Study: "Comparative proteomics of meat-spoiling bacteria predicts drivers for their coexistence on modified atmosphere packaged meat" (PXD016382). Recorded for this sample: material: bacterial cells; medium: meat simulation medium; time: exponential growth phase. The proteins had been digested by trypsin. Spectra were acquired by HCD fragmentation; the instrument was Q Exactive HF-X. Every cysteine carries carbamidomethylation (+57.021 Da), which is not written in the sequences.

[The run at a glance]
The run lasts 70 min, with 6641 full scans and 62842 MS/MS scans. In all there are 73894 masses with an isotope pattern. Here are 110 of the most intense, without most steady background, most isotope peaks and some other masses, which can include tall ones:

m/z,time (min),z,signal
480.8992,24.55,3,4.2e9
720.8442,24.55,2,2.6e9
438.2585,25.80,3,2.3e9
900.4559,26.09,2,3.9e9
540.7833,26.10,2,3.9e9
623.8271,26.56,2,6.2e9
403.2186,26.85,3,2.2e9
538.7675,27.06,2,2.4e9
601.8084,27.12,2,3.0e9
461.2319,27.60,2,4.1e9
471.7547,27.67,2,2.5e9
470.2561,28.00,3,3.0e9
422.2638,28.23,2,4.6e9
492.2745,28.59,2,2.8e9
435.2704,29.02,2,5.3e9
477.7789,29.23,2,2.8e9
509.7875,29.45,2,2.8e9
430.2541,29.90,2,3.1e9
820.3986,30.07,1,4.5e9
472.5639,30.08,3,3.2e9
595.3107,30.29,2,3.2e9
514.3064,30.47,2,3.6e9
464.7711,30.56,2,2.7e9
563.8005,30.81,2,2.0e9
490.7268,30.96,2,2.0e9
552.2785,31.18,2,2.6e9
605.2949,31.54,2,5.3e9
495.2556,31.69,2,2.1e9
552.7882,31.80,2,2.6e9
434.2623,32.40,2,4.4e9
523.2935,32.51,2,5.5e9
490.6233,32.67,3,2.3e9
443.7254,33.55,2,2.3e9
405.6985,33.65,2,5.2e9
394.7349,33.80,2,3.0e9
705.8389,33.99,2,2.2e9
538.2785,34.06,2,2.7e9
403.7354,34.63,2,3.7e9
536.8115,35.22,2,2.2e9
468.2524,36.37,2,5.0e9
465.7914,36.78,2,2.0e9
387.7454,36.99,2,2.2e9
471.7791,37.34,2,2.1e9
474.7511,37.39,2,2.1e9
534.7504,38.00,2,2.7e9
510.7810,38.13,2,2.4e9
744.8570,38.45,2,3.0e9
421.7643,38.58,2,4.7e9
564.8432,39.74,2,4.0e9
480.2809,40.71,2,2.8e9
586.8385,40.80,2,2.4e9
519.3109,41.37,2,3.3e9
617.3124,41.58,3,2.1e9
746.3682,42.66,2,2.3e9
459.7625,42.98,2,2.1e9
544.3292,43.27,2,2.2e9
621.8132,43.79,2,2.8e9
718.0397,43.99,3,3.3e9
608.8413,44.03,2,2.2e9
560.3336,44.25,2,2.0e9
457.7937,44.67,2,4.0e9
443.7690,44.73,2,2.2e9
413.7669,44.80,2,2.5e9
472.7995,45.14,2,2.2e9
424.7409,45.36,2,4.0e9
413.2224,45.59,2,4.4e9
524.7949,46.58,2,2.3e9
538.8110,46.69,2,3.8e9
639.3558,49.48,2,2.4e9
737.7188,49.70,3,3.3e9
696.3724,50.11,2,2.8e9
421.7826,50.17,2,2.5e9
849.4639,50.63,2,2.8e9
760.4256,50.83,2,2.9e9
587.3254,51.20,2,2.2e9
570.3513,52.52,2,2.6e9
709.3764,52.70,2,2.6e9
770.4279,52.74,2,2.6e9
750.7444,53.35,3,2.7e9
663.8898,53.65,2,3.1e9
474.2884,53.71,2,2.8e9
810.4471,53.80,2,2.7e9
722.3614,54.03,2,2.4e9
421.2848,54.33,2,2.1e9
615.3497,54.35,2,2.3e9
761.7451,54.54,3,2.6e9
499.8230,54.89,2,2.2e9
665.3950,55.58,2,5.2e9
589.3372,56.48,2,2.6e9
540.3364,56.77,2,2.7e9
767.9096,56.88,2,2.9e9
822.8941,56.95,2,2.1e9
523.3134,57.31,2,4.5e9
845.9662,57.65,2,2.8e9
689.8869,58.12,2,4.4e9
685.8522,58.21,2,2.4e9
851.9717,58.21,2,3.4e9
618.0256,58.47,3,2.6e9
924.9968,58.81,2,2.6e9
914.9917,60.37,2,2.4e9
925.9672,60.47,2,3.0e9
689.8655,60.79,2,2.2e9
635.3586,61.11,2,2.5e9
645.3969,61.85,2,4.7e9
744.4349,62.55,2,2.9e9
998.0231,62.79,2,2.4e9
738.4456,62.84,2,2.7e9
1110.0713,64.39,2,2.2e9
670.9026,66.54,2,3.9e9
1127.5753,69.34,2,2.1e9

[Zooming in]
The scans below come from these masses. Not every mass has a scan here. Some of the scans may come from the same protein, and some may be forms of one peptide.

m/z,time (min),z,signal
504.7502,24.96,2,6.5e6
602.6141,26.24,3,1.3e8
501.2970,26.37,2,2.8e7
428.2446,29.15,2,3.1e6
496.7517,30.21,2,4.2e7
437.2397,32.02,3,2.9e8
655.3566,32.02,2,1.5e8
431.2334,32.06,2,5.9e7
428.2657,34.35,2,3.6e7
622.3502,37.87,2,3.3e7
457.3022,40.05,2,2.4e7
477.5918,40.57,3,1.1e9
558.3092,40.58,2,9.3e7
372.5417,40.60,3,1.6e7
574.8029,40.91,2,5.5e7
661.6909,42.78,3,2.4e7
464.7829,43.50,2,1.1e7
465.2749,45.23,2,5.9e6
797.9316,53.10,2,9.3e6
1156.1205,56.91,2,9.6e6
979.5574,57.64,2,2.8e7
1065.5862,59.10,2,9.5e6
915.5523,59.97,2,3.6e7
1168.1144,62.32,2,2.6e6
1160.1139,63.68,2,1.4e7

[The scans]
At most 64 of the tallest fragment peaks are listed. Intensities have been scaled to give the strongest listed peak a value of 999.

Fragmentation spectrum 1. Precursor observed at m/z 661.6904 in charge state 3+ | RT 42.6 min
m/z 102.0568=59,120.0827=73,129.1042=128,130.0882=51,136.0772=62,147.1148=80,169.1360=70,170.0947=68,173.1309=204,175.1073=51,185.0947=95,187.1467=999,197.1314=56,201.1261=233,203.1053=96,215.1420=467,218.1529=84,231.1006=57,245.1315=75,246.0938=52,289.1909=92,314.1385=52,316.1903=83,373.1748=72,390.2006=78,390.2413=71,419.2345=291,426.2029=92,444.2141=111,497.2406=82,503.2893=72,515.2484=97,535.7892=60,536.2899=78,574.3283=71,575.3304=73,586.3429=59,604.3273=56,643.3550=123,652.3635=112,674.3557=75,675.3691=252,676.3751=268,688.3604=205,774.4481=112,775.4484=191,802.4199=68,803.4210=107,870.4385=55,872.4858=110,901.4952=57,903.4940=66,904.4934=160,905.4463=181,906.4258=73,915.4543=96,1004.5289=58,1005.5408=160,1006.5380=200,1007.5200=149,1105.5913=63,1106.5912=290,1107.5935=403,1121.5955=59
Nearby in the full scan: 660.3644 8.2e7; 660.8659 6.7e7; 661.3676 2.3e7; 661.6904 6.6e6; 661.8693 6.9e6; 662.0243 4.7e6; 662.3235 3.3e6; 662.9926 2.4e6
Labelled peaks: 147.11 (y1), 688.36 (y6), 872.49 (y8), 915.45 (b9), 130.09 (y1-NH3), 802.42 (b16-NH3++)
Potential peptides:
* KVEAADATEPVAIPEVSEK, probability 60%
* other, probability 40%
Source protein: Acyl-CoA synthetase FdrA (fdrA, A0AAW9K6I9), if the peptide is right

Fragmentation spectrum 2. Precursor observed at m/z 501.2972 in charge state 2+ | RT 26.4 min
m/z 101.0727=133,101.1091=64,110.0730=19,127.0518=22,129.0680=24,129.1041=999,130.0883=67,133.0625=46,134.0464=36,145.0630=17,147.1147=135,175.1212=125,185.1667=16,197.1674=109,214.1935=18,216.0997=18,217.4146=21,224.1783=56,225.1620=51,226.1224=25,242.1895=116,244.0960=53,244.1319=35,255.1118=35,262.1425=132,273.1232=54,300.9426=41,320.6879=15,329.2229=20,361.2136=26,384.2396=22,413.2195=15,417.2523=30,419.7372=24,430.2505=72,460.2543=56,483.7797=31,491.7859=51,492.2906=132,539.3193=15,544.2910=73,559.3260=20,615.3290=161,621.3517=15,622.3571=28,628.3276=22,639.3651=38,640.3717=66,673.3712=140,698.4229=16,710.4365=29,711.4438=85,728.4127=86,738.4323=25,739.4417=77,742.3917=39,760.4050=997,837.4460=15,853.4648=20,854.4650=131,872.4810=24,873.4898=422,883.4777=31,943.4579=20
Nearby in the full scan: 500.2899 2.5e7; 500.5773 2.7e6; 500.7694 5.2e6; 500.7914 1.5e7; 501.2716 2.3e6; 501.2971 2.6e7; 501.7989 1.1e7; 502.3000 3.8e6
Labelled peaks: 175.12 (y1), 460.25 (y4), 559.33 (y5), 673.37 (y7), 760.41 (y8), 873.49 (y9), 242.19 (b2), 329.22 (b3), 698.42 (b8), 742.39 (y8-H2O), 224.18 (b2-H2O), 225.16 (b2-NH3), 101.11 (a1), 214.19 (a2), 492.29 (precursor-H2O++), 127.05 (internal SG-H2O), 145.06 (internal SG)
Potential peptides:
* KISGGVGVER, probability 50%
* KLSGGVGVER, probability 50%
Source protein: Large ribosomal subunit protein bL19 (rplS, A0AAW9K6U5)
Apparently also in the isolation window: RGIGPGTVDK, 2+, precursor 500.29. Ions: 147.11 (y1), 262.14 (y2), 361.21 (y3), 384.24 (b4), 639.37 (b7), 738.43 (b8), 853.46 (b9)

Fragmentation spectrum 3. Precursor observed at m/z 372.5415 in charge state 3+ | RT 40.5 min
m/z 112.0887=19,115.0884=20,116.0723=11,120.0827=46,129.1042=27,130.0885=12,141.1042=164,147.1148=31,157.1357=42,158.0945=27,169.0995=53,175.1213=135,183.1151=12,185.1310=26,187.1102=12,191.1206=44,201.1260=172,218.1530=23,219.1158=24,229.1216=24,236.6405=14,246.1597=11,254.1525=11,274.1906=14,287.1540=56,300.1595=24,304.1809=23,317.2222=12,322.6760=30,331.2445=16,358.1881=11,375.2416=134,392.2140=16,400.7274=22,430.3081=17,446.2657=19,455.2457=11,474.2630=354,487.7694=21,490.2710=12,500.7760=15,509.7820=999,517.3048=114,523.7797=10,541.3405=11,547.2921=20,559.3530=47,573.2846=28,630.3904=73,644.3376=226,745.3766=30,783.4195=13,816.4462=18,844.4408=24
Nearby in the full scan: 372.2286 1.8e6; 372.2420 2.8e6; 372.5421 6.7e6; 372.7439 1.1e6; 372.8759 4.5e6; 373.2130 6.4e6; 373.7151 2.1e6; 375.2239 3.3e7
Labelled peaks: 175.12 (y1), 274.19 (y2), 375.24 (y3), 490.27 (y4), 547.29 (y5), 322.68 (y6++), 400.73 (y7++), 474.26 (y8++), 509.78 (y9++), 169.10 (b2), 236.64 (b4++), 158.09 (y1-NH3), 783.42 (y7-NH3), 392.21 (y7-NH3++), 500.78 (y9-H2O++), 455.25 (b4-NH3), 141.10 (a2), 183.12 (internal TV-H2O), 191.12 (internal AF-CO), 201.13 (internal TV), 219.12 (internal AF), 304.18 (internal FR), 112.09 (Imm-R-NH3), 120.08 (Imm-F)
Potential peptides:
* PAFRPGDTVR, probability 99%
Source protein: Large ribosomal subunit protein bL19 (rplS, A0AAW9K6U5)

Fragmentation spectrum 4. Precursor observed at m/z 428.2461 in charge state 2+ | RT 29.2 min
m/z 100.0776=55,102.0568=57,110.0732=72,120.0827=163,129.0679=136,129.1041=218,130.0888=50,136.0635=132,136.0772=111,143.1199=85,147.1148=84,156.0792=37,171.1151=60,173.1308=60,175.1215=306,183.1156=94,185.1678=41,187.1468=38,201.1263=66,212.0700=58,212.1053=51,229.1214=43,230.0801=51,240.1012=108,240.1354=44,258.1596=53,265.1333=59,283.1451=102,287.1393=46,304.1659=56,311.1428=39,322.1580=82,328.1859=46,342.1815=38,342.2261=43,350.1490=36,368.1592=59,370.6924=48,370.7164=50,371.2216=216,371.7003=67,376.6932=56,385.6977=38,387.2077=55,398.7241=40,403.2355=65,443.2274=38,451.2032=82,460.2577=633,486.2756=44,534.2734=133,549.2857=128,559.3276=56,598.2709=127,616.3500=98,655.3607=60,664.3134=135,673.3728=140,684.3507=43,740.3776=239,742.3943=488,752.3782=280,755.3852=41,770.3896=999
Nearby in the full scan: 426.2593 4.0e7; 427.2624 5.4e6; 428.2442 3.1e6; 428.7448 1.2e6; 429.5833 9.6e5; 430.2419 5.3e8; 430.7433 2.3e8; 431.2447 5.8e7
Labelled peaks: 175.12 (y1), 304.17 (y2), 403.24 (y3), 460.26 (y4), 559.33 (y5), 616.35 (y6), 673.37 (y7), 742.39 (y8), 371.70 (y8++), 183.12 (b2), 240.14 (b3), 287.14 (y2-NH3), 443.23 (y4-NH3), 655.36 (y7-H2O), 328.19 (y7-H2O++), 283.15 (internal S[Dehydrated]GGV), 102.06 (Imm-E)
Potential peptides:
* LS[Dehydrated]GGVGVER, probability 60%
* IS[Dehydrated]GGVGVER, probability 30%
Source protein: Large ribosomal subunit protein bL19 (rplS, A0AAW9K6U5)

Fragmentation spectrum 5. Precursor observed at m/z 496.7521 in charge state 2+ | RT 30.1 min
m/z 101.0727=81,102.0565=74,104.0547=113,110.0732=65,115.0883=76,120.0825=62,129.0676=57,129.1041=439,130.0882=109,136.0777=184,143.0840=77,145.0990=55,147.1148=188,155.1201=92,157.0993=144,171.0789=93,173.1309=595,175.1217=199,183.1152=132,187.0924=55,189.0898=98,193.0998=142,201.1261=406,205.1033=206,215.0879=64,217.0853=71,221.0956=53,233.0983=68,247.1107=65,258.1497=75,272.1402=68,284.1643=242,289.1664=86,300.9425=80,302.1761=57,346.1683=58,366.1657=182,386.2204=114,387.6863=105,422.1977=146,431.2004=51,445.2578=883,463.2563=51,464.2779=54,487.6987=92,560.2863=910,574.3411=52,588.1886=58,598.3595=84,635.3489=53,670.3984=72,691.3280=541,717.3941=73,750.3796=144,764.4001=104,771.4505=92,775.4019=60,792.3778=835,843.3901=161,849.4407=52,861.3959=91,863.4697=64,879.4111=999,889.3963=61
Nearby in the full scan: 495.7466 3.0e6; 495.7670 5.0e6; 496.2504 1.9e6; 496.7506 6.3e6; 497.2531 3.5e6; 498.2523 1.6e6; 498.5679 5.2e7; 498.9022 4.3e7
Labelled peaks: 175.12 (y1), 289.17 (y2), 445.26 (y4), 560.29 (y5), 691.33 (y6), 346.17 (y6++), 792.38 (y7), 879.41 (y8), 201.13 (b2), 302.18 (b3), 272.14 (y2-NH3), 387.69 (y7-H2O++), 861.40 (y8-H2O), 431.20 (y8-H2O++), 183.12 (b2-H2O), 284.16 (b3-H2O), 173.13 (a2), 129.10 (internal GV-CO), 157.10 (internal GV), 171.08 (internal ST-H2O), 189.09 (internal ST), 205.10 (internal TM-CO), 215.09 (internal TM-H2O), 233.10 (internal TM), 104.05 (Imm-M)
Potential peptides:
* ISTMDGVNR, probability 99%
Source protein: Acyl-CoA synthetase FdrA (fdrA, A0AAW9K6I9)

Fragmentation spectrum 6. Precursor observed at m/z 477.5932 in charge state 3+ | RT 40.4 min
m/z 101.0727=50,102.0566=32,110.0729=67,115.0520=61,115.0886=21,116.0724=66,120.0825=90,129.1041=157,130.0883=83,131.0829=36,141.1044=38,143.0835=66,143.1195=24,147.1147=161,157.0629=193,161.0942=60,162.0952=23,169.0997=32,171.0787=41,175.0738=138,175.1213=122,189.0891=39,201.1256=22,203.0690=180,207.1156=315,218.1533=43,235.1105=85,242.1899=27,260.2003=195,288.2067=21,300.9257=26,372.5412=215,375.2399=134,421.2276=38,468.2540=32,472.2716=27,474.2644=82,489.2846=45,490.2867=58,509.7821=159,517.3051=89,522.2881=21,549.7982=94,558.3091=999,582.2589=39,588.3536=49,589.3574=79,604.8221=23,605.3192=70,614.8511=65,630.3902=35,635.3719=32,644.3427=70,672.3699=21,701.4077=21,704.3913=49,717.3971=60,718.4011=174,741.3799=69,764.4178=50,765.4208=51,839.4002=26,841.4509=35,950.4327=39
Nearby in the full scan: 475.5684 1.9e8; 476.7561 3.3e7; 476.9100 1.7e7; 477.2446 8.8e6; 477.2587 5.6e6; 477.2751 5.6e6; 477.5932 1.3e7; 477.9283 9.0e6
Against scan 3, the neutral mass is about 315.16 Da heavier. The two peak together, so the shorter may have broken off the longer in the ion source. The peaks in common include that scan's y1, y3, y8++ and y9++. Moved by the same mass, divided by the ion's charge: that scan's y7++ to 558.31 (y10++ here).
Labelled peaks: 175.12 (y1), 375.24 (y3), 644.34 (y6), 474.26 (y8++), 509.78 (y9++), 558.31 (y10++), 372.54 (y10+++), 614.85 (y11++), 672.37 (y12++), 203.07 (b2), 549.80 (y10-NH3++), 175.07 (a2), 472.27 (internal PAFR), 120.08 (Imm-F)
Potential peptides:
* SDIPAFRPGDTVR, probability 99%
Source protein: Large ribosomal subunit protein bL19 (rplS, A0AAW9K6U5)

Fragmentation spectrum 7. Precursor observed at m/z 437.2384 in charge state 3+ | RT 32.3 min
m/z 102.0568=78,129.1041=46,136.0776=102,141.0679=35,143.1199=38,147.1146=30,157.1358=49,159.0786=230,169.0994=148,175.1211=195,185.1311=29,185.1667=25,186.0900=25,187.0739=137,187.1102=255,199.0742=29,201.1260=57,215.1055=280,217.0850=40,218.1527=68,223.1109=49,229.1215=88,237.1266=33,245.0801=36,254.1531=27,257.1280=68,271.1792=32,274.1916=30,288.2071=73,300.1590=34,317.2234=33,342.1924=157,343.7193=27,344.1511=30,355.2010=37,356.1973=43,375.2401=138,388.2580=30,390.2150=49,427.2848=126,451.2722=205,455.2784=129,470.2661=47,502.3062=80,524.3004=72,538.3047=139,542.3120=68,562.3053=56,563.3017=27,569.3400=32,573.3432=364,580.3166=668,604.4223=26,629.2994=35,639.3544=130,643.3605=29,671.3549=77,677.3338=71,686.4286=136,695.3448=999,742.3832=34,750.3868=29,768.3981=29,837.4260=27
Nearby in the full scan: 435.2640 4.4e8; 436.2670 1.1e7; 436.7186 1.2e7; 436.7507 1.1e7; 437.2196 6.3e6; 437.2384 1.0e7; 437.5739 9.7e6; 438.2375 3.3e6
Labelled peaks: 175.12 (y1), 274.19 (y2), 375.24 (y3), 538.30 (y4), 639.35 (y5), 768.40 (y6), 342.19 (b4), 455.28 (b5), 542.31 (b6), 671.35 (b7), 750.39 (y6-H2O), 837.43 (y7-H2O), 524.30 (b6-H2O), 427.28 (a5), 643.36 (a7), 186.09 (internal GAG), 102.06 (Imm-E), 136.08 (Imm-Y)
Potential peptides:
* RGAGISETYTVR, probability 99%
Source protein: Large ribosomal subunit protein bL19 (rplS, A0AAW9K6U5)
Apparently also in the isolation window: DAIANAVAK, 2+, precursor 436.75. Ions: 147.11 (y1), 187.07 (b2), 218.15 (y2), 300.16 (b3), 317.22 (y3), 388.26 (y4), 502.31 (y5), 573.34 (y6), 686.43 (y7)

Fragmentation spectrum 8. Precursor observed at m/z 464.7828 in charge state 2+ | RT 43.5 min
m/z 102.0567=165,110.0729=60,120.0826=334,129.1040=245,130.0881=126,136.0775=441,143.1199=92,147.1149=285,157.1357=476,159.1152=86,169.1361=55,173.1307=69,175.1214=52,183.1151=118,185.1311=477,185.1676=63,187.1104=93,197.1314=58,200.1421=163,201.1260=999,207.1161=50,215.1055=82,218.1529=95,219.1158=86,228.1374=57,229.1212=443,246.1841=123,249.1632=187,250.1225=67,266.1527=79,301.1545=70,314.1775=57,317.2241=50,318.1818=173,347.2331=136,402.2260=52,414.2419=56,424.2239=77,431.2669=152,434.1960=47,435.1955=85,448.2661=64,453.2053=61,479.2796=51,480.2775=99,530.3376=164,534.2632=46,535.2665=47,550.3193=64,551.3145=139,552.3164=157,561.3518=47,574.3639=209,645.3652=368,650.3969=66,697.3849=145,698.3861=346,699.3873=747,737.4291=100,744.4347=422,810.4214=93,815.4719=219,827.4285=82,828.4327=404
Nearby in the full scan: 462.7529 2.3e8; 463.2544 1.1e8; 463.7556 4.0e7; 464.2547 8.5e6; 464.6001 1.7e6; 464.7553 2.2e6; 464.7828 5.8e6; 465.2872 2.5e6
Labelled peaks: 147.11 (y1), 318.18 (y3), 431.27 (y4), 530.34 (y5), 645.37 (y6), 744.43 (y7), 815.47 (y8), 185.13 (b2), 129.10 (y1-H2O), 130.09 (y1-NH3), 187.11 (y2-NH3), 301.15 (y3-NH3), 414.24 (y4-NH3), 314.18 (y6-H2O++), 157.14 (a2)
Potential peptides:
* LAVDVLNGK, probability 99%
Source protein: Acyl-CoA synthetase FdrA (fdrA, A0AAW9K6I9)

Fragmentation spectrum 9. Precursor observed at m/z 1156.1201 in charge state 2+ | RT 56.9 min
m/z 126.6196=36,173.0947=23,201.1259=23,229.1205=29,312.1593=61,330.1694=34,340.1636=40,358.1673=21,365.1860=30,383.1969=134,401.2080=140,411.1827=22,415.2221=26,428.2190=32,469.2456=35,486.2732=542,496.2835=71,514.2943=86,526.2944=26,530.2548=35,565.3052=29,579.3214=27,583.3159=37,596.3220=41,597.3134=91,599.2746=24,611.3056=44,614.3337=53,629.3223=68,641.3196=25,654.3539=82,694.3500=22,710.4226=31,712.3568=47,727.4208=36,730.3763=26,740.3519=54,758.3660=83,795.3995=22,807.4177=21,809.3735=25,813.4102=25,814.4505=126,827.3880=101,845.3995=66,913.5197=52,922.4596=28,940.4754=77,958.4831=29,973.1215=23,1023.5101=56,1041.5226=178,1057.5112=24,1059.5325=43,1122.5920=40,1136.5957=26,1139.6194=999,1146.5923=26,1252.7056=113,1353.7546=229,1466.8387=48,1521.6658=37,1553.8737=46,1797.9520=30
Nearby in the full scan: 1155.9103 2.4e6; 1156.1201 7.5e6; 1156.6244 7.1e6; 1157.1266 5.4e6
Labelled peaks: 486.27 (y4), 614.33 (y5), 727.42 (y6), 814.45 (y7), 913.52 (y8), 1139.62 (y10), 1252.71 (y11), 1353.75 (y12), 1466.84 (y13), 1553.87 (y14), 1797.95 (y16), 229.12 (b2), 330.17 (b3), 401.21 (b4), 514.29 (b5), 629.32 (b6), 758.37 (b7), 845.40 (b8), 958.48 (b9), 1059.53 (b10), 469.25 (y4-NH3), 1122.59 (y10-NH3), 312.16 (b3-H2O), 383.20 (b4-H2O), 496.28 (b5-H2O), 611.31 (b6-H2O), 740.35 (b7-H2O), 827.39 (b8-H2O), 940.48 (b9-H2O), 1041.52 (b10-H2O), 201.13 (a2), 173.09 (internal TA), 340.16 (internal QPN), 358.17 (internal LDE), 526.29 (internal PEVSL), 654.35 (internal PEVSLQ)
Potential peptides:
* EVTALDESITIPEVSLQPNQK, probability 99%
Source protein: Acyl-CoA synthetase FdrA (fdrA, A0AAW9K6I9)

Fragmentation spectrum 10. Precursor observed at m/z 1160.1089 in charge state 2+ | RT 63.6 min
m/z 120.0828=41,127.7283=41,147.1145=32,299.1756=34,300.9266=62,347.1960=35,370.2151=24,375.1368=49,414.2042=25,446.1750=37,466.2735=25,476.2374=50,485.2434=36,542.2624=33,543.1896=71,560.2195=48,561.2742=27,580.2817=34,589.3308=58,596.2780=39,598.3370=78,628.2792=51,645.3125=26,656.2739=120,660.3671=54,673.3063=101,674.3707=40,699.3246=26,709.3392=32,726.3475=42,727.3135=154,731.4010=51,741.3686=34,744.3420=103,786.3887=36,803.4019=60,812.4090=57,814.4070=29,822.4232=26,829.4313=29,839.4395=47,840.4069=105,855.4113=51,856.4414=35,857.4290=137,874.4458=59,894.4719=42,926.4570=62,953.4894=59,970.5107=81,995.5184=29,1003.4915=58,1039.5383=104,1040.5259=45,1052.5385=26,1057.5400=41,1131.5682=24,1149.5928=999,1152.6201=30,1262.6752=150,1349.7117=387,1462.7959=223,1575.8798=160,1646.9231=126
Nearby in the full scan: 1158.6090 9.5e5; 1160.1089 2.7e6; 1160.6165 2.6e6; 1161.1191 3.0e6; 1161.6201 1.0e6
Labelled peaks: 147.11 (y1), 347.20 (y3), 476.24 (y4), 589.33 (y5), 660.37 (y6), 731.40 (y7), 894.47 (y8), 995.52 (y9), 1052.54 (y10), 1149.59 (y11), 1262.68 (y12), 1349.71 (y13), 1462.80 (y14), 1575.88 (y15), 1646.92 (y16), 375.14 (b4), 446.18 (b5), 560.22 (b6), 673.31 (b7), 744.34 (b8), 857.43 (b9), 970.51 (b10), 1057.54 (b11), 543.19 (b6-NH3), 656.27 (b7-NH3), 727.31 (b8-NH3), 840.41 (b9-NH3), 953.49 (b10-NH3), 1039.54 (b11-H2O), 1040.53 (b11-NH3), 1152.62 (b12-H2O), 645.31 (a7), 829.43 (a9), 299.18 (internal ANL), 370.22 (internal ANLA), 414.20 (internal DANL), 561.27 (internal PGTYAA)
Potential peptides:
* MGADANLALLSIPGTYAALEAEK, probability 90%
Source protein: Acyl-CoA synthetase FdrA (fdrA, A0AAW9K6I9)

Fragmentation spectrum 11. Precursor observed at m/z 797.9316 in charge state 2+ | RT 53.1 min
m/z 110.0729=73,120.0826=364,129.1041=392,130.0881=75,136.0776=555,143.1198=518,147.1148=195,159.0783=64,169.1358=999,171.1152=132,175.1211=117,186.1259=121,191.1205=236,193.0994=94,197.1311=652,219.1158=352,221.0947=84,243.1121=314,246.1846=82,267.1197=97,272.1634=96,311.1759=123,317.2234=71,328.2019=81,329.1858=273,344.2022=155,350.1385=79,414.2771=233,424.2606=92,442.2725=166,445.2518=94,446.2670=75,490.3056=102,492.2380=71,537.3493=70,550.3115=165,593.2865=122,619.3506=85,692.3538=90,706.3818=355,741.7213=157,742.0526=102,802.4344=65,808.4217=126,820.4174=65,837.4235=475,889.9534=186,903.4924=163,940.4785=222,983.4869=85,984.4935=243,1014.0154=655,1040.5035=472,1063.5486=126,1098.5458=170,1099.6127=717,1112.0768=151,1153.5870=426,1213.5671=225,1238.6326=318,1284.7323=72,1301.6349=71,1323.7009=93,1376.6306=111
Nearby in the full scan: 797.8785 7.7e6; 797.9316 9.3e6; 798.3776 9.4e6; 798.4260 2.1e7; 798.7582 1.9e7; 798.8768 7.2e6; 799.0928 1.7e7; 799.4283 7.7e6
Labelled peaks: 147.11 (y1), 492.24 (y4), 593.29 (y5), 692.35 (y6), 820.42 (y7), 983.49 (y8), 1040.50 (y9), 1153.59 (y10), 1323.70 (y12), 159.08 (b2), 272.16 (b3), 329.19 (b4), 442.27 (b5), 129.10 (y1-H2O), 130.09 (y1-NH3), 311.18 (b4-H2O), 424.26 (b5-H2O), 537.35 (b6-H2O), 414.28 (a5), 136.08 (Imm-Y)
Potential peptides:
* TGLGILGYQVTDTEK, probability 99%
Source protein: Acyl-CoA synthetase FdrA (fdrA, A0AAW9K6I9)

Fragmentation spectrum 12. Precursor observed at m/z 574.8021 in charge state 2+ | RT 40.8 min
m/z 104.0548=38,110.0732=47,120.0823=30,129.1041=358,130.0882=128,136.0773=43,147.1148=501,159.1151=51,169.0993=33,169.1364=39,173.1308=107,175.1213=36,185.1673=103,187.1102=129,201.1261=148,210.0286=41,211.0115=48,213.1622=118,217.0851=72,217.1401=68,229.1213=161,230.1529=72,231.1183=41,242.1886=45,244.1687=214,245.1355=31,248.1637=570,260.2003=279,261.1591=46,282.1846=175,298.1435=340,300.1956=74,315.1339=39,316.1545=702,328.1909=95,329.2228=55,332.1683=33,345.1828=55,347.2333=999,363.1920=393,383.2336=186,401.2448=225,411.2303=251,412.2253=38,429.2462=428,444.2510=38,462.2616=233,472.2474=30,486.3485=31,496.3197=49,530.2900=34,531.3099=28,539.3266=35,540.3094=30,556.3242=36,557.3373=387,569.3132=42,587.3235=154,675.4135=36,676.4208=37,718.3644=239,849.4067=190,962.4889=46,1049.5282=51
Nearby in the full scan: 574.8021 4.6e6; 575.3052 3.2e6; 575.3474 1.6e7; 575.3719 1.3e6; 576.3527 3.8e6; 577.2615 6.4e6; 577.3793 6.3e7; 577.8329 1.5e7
Labelled peaks: 147.11 (y1), 261.16 (y2), 587.32 (y6), 718.36 (y7), 849.41 (y8), 962.49 (y9), 1049.53 (y10), 187.11 (b2), 300.20 (b3), 129.10 (y1-H2O), 130.09 (y1-NH3), 412.23 (y4-NH3), 569.31 (y6-H2O), 169.10 (b2-H2O), 282.18 (b3-H2O), 159.12 (a2), 332.17 (internal SIM), 104.05 (Imm-M)
Potential peptides:
* VSIMMGTPANK, probability 99%
Source protein: Acyl-CoA synthetase FdrA (fdrA, A0AAW9K6I9)

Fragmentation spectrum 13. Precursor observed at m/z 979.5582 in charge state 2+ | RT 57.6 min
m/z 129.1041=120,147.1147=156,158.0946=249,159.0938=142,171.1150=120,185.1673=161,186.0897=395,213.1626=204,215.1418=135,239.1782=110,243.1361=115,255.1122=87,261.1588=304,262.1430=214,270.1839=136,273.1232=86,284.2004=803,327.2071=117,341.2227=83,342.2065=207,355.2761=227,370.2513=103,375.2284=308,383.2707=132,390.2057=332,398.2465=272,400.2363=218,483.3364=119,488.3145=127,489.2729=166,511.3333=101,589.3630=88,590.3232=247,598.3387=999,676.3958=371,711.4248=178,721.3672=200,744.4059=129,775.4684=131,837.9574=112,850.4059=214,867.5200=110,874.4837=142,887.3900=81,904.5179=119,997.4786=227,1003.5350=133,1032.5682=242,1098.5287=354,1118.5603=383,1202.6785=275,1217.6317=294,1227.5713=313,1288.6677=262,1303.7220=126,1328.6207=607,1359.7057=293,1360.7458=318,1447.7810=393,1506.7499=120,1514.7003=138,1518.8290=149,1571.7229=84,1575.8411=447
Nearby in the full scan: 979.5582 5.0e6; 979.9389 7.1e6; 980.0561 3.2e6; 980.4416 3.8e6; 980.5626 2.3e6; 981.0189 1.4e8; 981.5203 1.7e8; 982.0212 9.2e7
Labelled peaks: 147.11 (y1), 262.14 (y2), 375.23 (y3), 488.31 (y4), 589.36 (y5), 676.40 (y6), 775.47 (y7), 904.52 (y8), 1032.57 (y9), 1202.68 (y11), 1303.72 (y12), 1360.75 (y13), 1447.78 (y14), 1518.83 (y15), 1575.84 (y16), 837.96 (y17++), 171.12 (b2), 284.20 (b3), 383.27 (b4), 511.33 (b6), 129.10 (y1-H2O), 355.28 (a4), 483.34 (a6), 270.18 (internal GIV), 273.12 (internal GASG), 327.21 (internal GIVG), 341.22 (internal IVGA), 342.21 (internal IID)
Potential peptides:
* IGIVGASGTGIQEVSTIIDK, probability 85%
* IGIVGASGTGIQEVSTLIDK, probability 15%
Source protein: Acyl-CoA synthetase FdrA (fdrA, A0AAW9K6I9)

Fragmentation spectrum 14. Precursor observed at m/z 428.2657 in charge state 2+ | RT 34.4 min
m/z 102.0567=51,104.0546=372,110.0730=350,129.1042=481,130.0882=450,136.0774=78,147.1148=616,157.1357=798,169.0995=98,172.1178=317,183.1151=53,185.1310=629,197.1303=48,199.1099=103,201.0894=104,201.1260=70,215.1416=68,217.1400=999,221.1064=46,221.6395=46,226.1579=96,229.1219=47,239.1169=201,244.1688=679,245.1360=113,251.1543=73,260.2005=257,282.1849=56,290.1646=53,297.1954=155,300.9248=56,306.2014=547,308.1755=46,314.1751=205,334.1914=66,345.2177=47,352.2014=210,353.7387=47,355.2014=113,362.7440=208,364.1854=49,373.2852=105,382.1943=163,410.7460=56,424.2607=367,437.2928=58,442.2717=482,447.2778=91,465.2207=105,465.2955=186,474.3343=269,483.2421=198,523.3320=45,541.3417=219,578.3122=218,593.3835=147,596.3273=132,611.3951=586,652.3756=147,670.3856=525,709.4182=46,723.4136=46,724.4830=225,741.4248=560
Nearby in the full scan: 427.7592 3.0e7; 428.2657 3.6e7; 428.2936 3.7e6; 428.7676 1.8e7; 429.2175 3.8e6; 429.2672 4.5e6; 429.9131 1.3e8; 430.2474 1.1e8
Labelled peaks: 147.11 (y1), 260.20 (y2), 373.29 (y3), 474.33 (y4), 611.40 (y5), 306.20 (y5++), 724.48 (y6), 362.74 (y6++), 245.14 (b2), 382.19 (b3), 483.24 (b4), 596.33 (b5), 709.42 (b6), 129.10 (y1-H2O), 130.09 (y1-NH3), 593.38 (y5-H2O), 297.20 (y5-H2O++), 353.74 (y6-H2O++), 364.19 (b3-H2O), 578.31 (b5-H2O), 217.14 (a2), 197.13 (internal TI-H2O), 215.14 (internal TI), 221.11 (internal HT-H2O), 239.12 (internal HT), 251.15 (internal LH), 334.19 (internal LHT-H2O), 352.20 (internal LHT), 104.05 (Imm-M), 110.07 (Imm-H)
Potential peptides:
* MLHTIIK, probability 99%
Source protein: Acyl-CoA synthetase FdrA (fdrA, A0AAW9K6I9)
Apparently also in the isolation window: LAEVPTPK, 2+, precursor 427.76. Ions: 185.13 (b2), 244.17 (y2), 314.18 (b3), 345.22 (y3), 442.27 (y4), 541.34 (y5), 670.39 (y6), 741.42 (y7)

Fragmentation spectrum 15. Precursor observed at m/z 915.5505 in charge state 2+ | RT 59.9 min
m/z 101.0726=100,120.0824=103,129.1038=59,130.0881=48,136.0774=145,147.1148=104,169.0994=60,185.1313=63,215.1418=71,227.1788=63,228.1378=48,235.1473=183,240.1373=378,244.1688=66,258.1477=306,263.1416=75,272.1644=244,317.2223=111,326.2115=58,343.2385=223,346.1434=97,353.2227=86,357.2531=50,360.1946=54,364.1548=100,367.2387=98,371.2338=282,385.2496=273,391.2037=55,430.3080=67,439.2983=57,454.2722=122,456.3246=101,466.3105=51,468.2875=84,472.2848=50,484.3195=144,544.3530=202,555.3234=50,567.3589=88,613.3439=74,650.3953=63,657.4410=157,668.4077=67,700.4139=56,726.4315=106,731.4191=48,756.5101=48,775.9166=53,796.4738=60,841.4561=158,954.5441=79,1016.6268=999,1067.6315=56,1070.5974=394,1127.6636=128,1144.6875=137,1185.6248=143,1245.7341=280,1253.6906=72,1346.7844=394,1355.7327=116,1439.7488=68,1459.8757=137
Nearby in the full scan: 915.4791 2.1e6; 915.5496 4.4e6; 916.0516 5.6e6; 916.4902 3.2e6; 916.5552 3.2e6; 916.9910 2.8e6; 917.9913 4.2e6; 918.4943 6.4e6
Labelled peaks: 147.11 (y1), 317.22 (y3), 430.31 (y4), 544.35 (y5), 657.44 (y6), 756.51 (y7), 1016.63 (y9), 1144.69 (y10), 1245.73 (y11), 1346.78 (y12), 1459.88 (y13), 258.15 (b3), 371.23 (b4), 484.32 (b5), 129.10 (y1-H2O), 130.09 (y1-NH3), 1127.66 (y10-NH3), 169.10 (b2-H2O), 240.14 (b3-H2O), 353.22 (b4-H2O), 466.31 (b5-H2O), 567.36 (b6-H2O), 668.41 (b7-H2O), 796.47 (b8-H2O), 343.24 (a4), 456.32 (a5), 185.13 (internal AL), 215.14 (internal LT), 227.18 (internal LL), 228.14 (internal IN), 235.15 (internal YV-CO), 263.14 (internal YV), 272.16 (internal SAL), 360.19 (internal PYV), 385.25 (internal SALL), 700.41 (internal PYVINL), 101.07 (Imm-Q), 136.08 (Imm-Y)
Potential peptides:
* VSALLTTQPYVINLGLK, probability 99%
Source protein: Acyl-CoA synthetase FdrA (fdrA, A0AAW9K6I9)
Apparently also in the isolation window: FSELGLDPELLQSVER, 2+, precursor 916.49. Ions: 364.15 (b3), 731.42 (y6), 1070.60 (y9), 1185.62 (y10), 1355.73 (y12)

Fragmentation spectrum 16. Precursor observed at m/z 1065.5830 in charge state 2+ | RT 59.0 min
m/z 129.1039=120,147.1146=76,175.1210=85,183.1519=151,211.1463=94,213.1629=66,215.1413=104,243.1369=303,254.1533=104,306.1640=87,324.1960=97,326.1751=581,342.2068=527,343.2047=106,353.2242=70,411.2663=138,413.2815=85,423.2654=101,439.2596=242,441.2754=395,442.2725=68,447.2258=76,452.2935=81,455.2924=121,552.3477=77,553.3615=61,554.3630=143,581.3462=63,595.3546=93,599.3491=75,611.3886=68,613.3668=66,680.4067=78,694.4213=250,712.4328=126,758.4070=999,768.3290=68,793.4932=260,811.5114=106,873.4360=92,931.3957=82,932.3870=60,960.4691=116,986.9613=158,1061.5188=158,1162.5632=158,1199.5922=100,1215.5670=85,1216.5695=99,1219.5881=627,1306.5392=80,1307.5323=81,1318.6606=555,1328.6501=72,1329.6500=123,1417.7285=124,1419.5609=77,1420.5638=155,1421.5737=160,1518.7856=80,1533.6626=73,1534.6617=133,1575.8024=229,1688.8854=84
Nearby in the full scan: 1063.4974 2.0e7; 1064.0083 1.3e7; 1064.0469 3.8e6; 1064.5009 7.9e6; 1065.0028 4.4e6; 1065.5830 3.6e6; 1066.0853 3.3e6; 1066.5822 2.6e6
Labelled peaks: 175.12 (y1), 306.16 (y2), 758.41 (y6), 873.44 (y7), 960.47 (y8), 1061.52 (y9), 1162.56 (y10), 1219.59 (y11), 1318.66 (y12), 1417.73 (y13), 1518.79 (y14), 1575.80 (y15), 1688.89 (y16), 243.14 (b2), 342.21 (b3), 441.28 (b4), 554.36 (b5), 611.39 (b6), 712.43 (b7), 324.20 (b3-H2O), 423.27 (b4-H2O), 694.42 (b7-H2O), 793.49 (b8-H2O), 215.14 (a2), 413.28 (a4), 213.16 (internal LV)
Potential peptides:
* ELVVLGTVVGTTSDPQNLMR via the M+1 peak, probability 99%
Source protein: Acyl-CoA synthetase FdrA (fdrA, A0AAW9K6I9)

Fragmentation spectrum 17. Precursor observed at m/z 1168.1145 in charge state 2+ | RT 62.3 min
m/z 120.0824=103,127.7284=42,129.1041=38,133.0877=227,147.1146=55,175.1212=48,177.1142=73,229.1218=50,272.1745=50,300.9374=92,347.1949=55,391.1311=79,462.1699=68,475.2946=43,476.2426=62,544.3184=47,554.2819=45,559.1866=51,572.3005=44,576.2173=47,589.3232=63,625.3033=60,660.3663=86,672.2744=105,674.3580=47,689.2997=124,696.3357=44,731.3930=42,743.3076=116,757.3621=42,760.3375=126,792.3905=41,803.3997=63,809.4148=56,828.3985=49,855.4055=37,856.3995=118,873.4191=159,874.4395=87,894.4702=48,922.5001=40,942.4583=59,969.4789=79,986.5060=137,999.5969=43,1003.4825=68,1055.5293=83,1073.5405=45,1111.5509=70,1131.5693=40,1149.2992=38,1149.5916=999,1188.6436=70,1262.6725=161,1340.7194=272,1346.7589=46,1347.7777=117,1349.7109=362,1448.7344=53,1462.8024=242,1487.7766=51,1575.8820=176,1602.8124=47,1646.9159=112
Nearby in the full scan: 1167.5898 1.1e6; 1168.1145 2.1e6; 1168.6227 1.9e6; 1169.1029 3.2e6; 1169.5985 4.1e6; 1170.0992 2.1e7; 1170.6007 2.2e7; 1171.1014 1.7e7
Relative to scan 10, this peptide measures about 16.01 Da heavier. Recurring here: scan 10's y7, y8, y11, y12, y13, y14, y15 and y16. Shifted by that mass: scan 10's b6 to 576.22, b8 to 760.34, b10 to 986.51, b11 to 1073.54.
Labelled peaks: 147.11 (y1), 347.19 (y3), 476.24 (y4), 589.32 (y5), 660.37 (y6), 731.39 (y7), 894.47 (y8), 1149.59 (y11), 1262.67 (y12), 1349.71 (y13), 1462.80 (y14), 1575.88 (y15), 1646.92 (y16), 391.13 (b4), 462.17 (b5), 576.22 (b6), 689.30 (b7), 760.34 (b8), 873.42 (b9), 986.51 (b10), 1073.54 (b11), 1340.72 (b14), 129.10 (y1-H2O), 572.30 (y5-NH3), 1131.57 (y11-H2O), 559.19 (b6-NH3), 625.30 (b7-CH4SO), 672.27 (b7-NH3), 696.34 (b8-CH4SO), 743.31 (b8-NH3), 855.41 (b9-H2O), 856.40 (b9-NH3), 969.48 (b10-NH3), 1055.53 (b11-H2O)
Potential peptides:
* M[Oxidation]GADANLALLSIPGTYAALEAEK, probability 99%
Source protein: Acyl-CoA synthetase FdrA (fdrA, A0AAW9K6I9)

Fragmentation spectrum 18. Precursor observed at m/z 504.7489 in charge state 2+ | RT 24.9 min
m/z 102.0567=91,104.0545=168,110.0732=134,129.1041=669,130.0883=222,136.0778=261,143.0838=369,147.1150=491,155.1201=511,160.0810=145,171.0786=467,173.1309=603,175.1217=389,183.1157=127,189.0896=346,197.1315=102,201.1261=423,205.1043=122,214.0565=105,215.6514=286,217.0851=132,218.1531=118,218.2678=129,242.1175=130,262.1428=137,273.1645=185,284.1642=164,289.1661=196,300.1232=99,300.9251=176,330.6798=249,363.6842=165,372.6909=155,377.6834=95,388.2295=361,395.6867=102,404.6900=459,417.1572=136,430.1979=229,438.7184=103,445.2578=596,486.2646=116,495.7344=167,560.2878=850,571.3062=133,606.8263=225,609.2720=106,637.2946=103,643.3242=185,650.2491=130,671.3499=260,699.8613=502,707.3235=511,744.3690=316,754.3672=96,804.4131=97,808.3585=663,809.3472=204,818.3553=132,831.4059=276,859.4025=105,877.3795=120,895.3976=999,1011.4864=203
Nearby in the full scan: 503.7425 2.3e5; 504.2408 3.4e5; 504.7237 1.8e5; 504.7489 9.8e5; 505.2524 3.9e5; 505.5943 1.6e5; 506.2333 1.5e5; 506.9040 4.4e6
Against scan 5, this peptide measures about 15.99 Da heavier. Shared peaks include scan 5's b2, y1, y2, y4 and y5. Shifted by that mass: scan 5's y6 to 707.32, y8 to 895.40.
Labelled peaks: 175.12 (y1), 289.17 (y2), 445.26 (y4), 560.29 (y5), 707.32 (y6), 404.69 (y7++), 895.40 (y8), 201.13 (b2), 643.32 (y6-CH4SO), 744.37 (y7-CH4SO), 372.69 (y7-CH4SO++), 395.69 (y7-H2O++), 831.41 (y8-CH4SO), 183.12 (b2-H2O), 284.16 (b3-H2O), 173.13 (a2), 171.08 (internal ST-H2O), 189.09 (internal ST), 104.05 (Imm-M)
Potential peptides:
* ISTM[Oxidation]DGVNR, probability 99%
Source protein: Acyl-CoA synthetase FdrA (fdrA, A0AAW9K6I9)

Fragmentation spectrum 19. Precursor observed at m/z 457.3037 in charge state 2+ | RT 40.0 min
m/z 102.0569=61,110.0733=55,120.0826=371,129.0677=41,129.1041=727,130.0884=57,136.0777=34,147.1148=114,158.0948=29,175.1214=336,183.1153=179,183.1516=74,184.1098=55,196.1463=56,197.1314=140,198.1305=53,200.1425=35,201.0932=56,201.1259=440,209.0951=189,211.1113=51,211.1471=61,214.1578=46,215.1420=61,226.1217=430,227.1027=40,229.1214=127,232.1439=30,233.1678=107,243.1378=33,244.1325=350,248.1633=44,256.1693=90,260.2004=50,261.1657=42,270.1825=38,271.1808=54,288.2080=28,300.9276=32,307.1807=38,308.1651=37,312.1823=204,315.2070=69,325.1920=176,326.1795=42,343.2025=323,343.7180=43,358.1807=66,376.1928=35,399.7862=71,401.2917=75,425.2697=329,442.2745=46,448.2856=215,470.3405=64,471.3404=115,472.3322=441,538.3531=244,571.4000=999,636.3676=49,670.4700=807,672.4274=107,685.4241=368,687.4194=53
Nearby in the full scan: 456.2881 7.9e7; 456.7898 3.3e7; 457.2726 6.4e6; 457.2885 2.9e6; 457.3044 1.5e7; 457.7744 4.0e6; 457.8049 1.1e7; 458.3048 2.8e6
Labelled peaks: 175.12 (y1), 288.21 (y2), 401.29 (y3), 472.33 (y4), 571.40 (y5), 670.47 (y6), 399.79 (y7++), 244.13 (b2), 343.20 (b3), 442.27 (b4), 158.09 (y1-NH3), 271.18 (y2-NH3), 226.12 (b2-H2O), 227.10 (b2-NH3), 325.19 (b3-H2O), 326.18 (b3-NH3), 315.21 (a3), 270.18 (internal VVA)
Potential peptides:
* DKVVALLR, probability 99%
Source protein: Acyl-CoA synthetase FdrA (fdrA, A0AAW9K6I9)

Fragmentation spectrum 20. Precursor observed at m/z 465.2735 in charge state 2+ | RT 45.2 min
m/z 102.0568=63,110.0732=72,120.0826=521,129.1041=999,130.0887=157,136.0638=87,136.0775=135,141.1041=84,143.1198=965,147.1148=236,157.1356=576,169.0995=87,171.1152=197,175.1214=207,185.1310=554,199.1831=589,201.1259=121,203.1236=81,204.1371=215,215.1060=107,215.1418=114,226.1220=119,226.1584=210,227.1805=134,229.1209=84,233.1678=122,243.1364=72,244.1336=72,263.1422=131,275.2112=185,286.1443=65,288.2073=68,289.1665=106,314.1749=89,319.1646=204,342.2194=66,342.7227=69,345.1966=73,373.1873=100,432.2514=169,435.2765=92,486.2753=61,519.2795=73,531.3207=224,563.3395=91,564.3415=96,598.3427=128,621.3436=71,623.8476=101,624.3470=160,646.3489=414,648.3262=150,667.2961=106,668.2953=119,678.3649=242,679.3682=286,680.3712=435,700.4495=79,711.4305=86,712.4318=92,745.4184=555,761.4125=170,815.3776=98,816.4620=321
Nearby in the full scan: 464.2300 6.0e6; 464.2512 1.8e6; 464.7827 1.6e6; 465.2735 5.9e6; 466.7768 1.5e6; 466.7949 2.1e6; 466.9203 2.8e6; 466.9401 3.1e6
Compared with scan 8, the neutral mass is about 0.98 Da heavier. Shared peaks include scan 8's b2 and y1. Moved by the same mass: that scan's y3 to 319.16, y4 to 432.25, y5 to 531.32, y6 to 646.35, y7 to 745.42.
Labelled peaks: 147.11 (y1), 204.14 (y2), 319.16 (y3), 432.25 (y4), 531.32 (y5), 646.35 (y6), 745.42 (y7), 816.46 (y8), 185.13 (b2), 129.10 (y1-H2O), 130.09 (y1-NH3), 157.14 (a2), 286.14 (internal AVD), 314.17 (internal VDV)
Potential peptides:
* LAVDVLN[Deamidated]GK, probability 99%
Source protein: Acyl-CoA synthetase FdrA (fdrA, A0AAW9K6I9)

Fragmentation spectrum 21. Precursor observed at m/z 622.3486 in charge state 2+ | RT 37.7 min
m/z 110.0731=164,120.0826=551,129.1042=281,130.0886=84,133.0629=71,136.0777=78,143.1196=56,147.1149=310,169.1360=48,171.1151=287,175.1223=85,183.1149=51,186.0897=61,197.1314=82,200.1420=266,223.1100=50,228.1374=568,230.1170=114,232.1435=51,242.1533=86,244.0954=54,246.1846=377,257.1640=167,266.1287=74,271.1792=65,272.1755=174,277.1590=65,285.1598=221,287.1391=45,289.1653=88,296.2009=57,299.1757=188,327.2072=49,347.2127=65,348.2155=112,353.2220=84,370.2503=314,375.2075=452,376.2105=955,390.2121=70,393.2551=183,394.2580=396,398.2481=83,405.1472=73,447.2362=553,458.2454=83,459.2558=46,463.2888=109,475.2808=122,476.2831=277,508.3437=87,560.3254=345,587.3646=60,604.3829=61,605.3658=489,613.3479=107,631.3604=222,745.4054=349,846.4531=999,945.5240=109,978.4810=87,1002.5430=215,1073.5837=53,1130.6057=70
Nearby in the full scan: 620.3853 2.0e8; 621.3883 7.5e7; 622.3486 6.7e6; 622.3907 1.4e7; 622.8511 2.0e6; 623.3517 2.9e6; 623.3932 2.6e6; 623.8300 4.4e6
Labelled peaks: 175.12 (y1), 232.14 (y2), 289.17 (y3), 390.21 (y4), 447.24 (y5), 560.33 (y6), 631.36 (y7), 745.41 (y8), 846.45 (y9), 945.52 (y10), 1002.54 (y11), 1073.58 (y12), 1130.61 (y13), 171.12 (b2), 242.15 (b3), 299.18 (b4), 398.25 (b5), 143.12 (a2), 271.18 (a4), 370.25 (a5), 613.35 (precursor-H2O++), 186.09 (internal GAG), 228.14 (internal AGV), 285.16 (internal GAGV), 287.14 (internal TNA)
Potential peptides:
* LGAGVTNAIGTGGR, probability 99%
Source protein: Acyl-CoA synthetase FdrA (fdrA, A0AAW9K6I9)

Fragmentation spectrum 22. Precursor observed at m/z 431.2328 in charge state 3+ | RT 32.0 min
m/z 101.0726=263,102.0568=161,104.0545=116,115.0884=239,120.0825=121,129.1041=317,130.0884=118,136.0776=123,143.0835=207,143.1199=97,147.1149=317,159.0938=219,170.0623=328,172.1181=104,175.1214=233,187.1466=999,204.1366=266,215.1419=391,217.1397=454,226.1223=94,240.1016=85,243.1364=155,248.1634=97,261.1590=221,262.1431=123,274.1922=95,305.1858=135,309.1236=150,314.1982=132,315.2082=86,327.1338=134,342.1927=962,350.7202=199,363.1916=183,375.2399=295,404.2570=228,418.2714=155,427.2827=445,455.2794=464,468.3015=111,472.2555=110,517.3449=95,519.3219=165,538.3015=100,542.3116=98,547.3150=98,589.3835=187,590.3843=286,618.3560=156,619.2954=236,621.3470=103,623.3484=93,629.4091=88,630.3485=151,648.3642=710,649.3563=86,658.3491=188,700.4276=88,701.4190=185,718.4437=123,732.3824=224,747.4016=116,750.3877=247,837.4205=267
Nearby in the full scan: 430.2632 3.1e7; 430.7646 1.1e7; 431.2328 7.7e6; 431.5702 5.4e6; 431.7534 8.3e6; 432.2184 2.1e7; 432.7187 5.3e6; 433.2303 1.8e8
Against scan 7, the neutral mass is about 18.02 Da lighter. Shared peaks include that scan's b4, b5, b6, y1, y2, y3 and y4. Moved by the same mass: scan 7's y5 to 621.35, y6 to 750.39.
Labelled peaks: 175.12 (y1), 274.19 (y2), 375.24 (y3), 538.30 (y4), 621.35 (y5), 750.39 (y6), 837.42 (y7), 342.19 (b4), 455.28 (b5), 542.31 (b6), 732.38 (y6-H2O), 314.20 (a4), 427.28 (a5), 102.06 (Imm-E), 136.08 (Imm-Y)
Potential peptides:
* RGAGISET[Dehydrated]YTVR, probability 80%
* RGAGISE[Dehydrated]TYTVR, probability 10%
Source protein: Large ribosomal subunit protein bL19 (rplS, A0AAW9K6U5)

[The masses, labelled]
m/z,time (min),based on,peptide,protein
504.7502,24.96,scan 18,ISTM[Oxidation]DGVNR,fdrA
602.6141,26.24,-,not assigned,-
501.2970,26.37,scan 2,KISGGVGVER (I or L uncertain),rplS
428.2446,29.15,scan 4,LS[Dehydrated]GGVGVER (I or L uncertain),rplS
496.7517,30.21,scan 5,ISTMDGVNR,fdrA
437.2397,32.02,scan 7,RGAGISETYTVR,rplS
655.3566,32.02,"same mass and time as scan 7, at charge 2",RGAGISETYTVR,rplS
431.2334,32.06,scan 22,RGAGISET[Dehydrated]YTVR (site uncertain),rplS
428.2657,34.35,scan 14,MLHTIIK,fdrA
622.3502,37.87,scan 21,LGAGVTNAIGTGGR,fdrA
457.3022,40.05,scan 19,DKVVALLR,fdrA
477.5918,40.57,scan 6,SDIPAFRPGDTVR,rplS
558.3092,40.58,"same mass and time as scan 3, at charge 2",PAFRPGDTVR,rplS
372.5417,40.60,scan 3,PAFRPGDTVR,rplS
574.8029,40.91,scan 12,VSIMMGTPANK,fdrA
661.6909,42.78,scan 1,KVEAADATEPVAIPEVSEK (uncertain),"fdrA, if the peptide is right"
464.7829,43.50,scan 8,LAVDVLNGK,fdrA
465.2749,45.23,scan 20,LAVDVLN[Deamidated]GK,fdrA
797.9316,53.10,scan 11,TGLGILGYQVTDTEK,fdrA
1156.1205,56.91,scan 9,EVTALDESITIPEVSLQPNQK,fdrA
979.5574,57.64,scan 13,IGIVGASGTGIQEVSTIIDK,fdrA
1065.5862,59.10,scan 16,ELVVLGTVVGTTSDPQNLMR via the M+1 peak,fdrA
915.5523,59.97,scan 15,VSALLTTQPYVINLGLK,fdrA
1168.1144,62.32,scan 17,M[Oxidation]GADANLALLSIPGTYAALEAEK,fdrA
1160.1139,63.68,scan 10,MGADANLALLSIPGTYAALEAEK,fdrA

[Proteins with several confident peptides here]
- Scans 2, 3, 4, 6, 7 and 22: 5 peptides of Large ribosomal subunit protein bL19 (rplS, A0AAW9K6U5). These scans cover residues 15-27 and 51-72 of its 115 residues.
- Scans 5, 8, 9, 10, 11, 12, 13, 14, 15, 16, 17, 18, 19, 20 and 21: 12 peptides of Acyl-CoA synthetase FdrA (fdrA, A0AAW9K6I9). These scans cover residues 1-7, 24-43, 111-133, 193-226, 266-273, 307-336, 453-472, 494-508 and 528-544 of its 585 residues. Scan 1 may belong here too.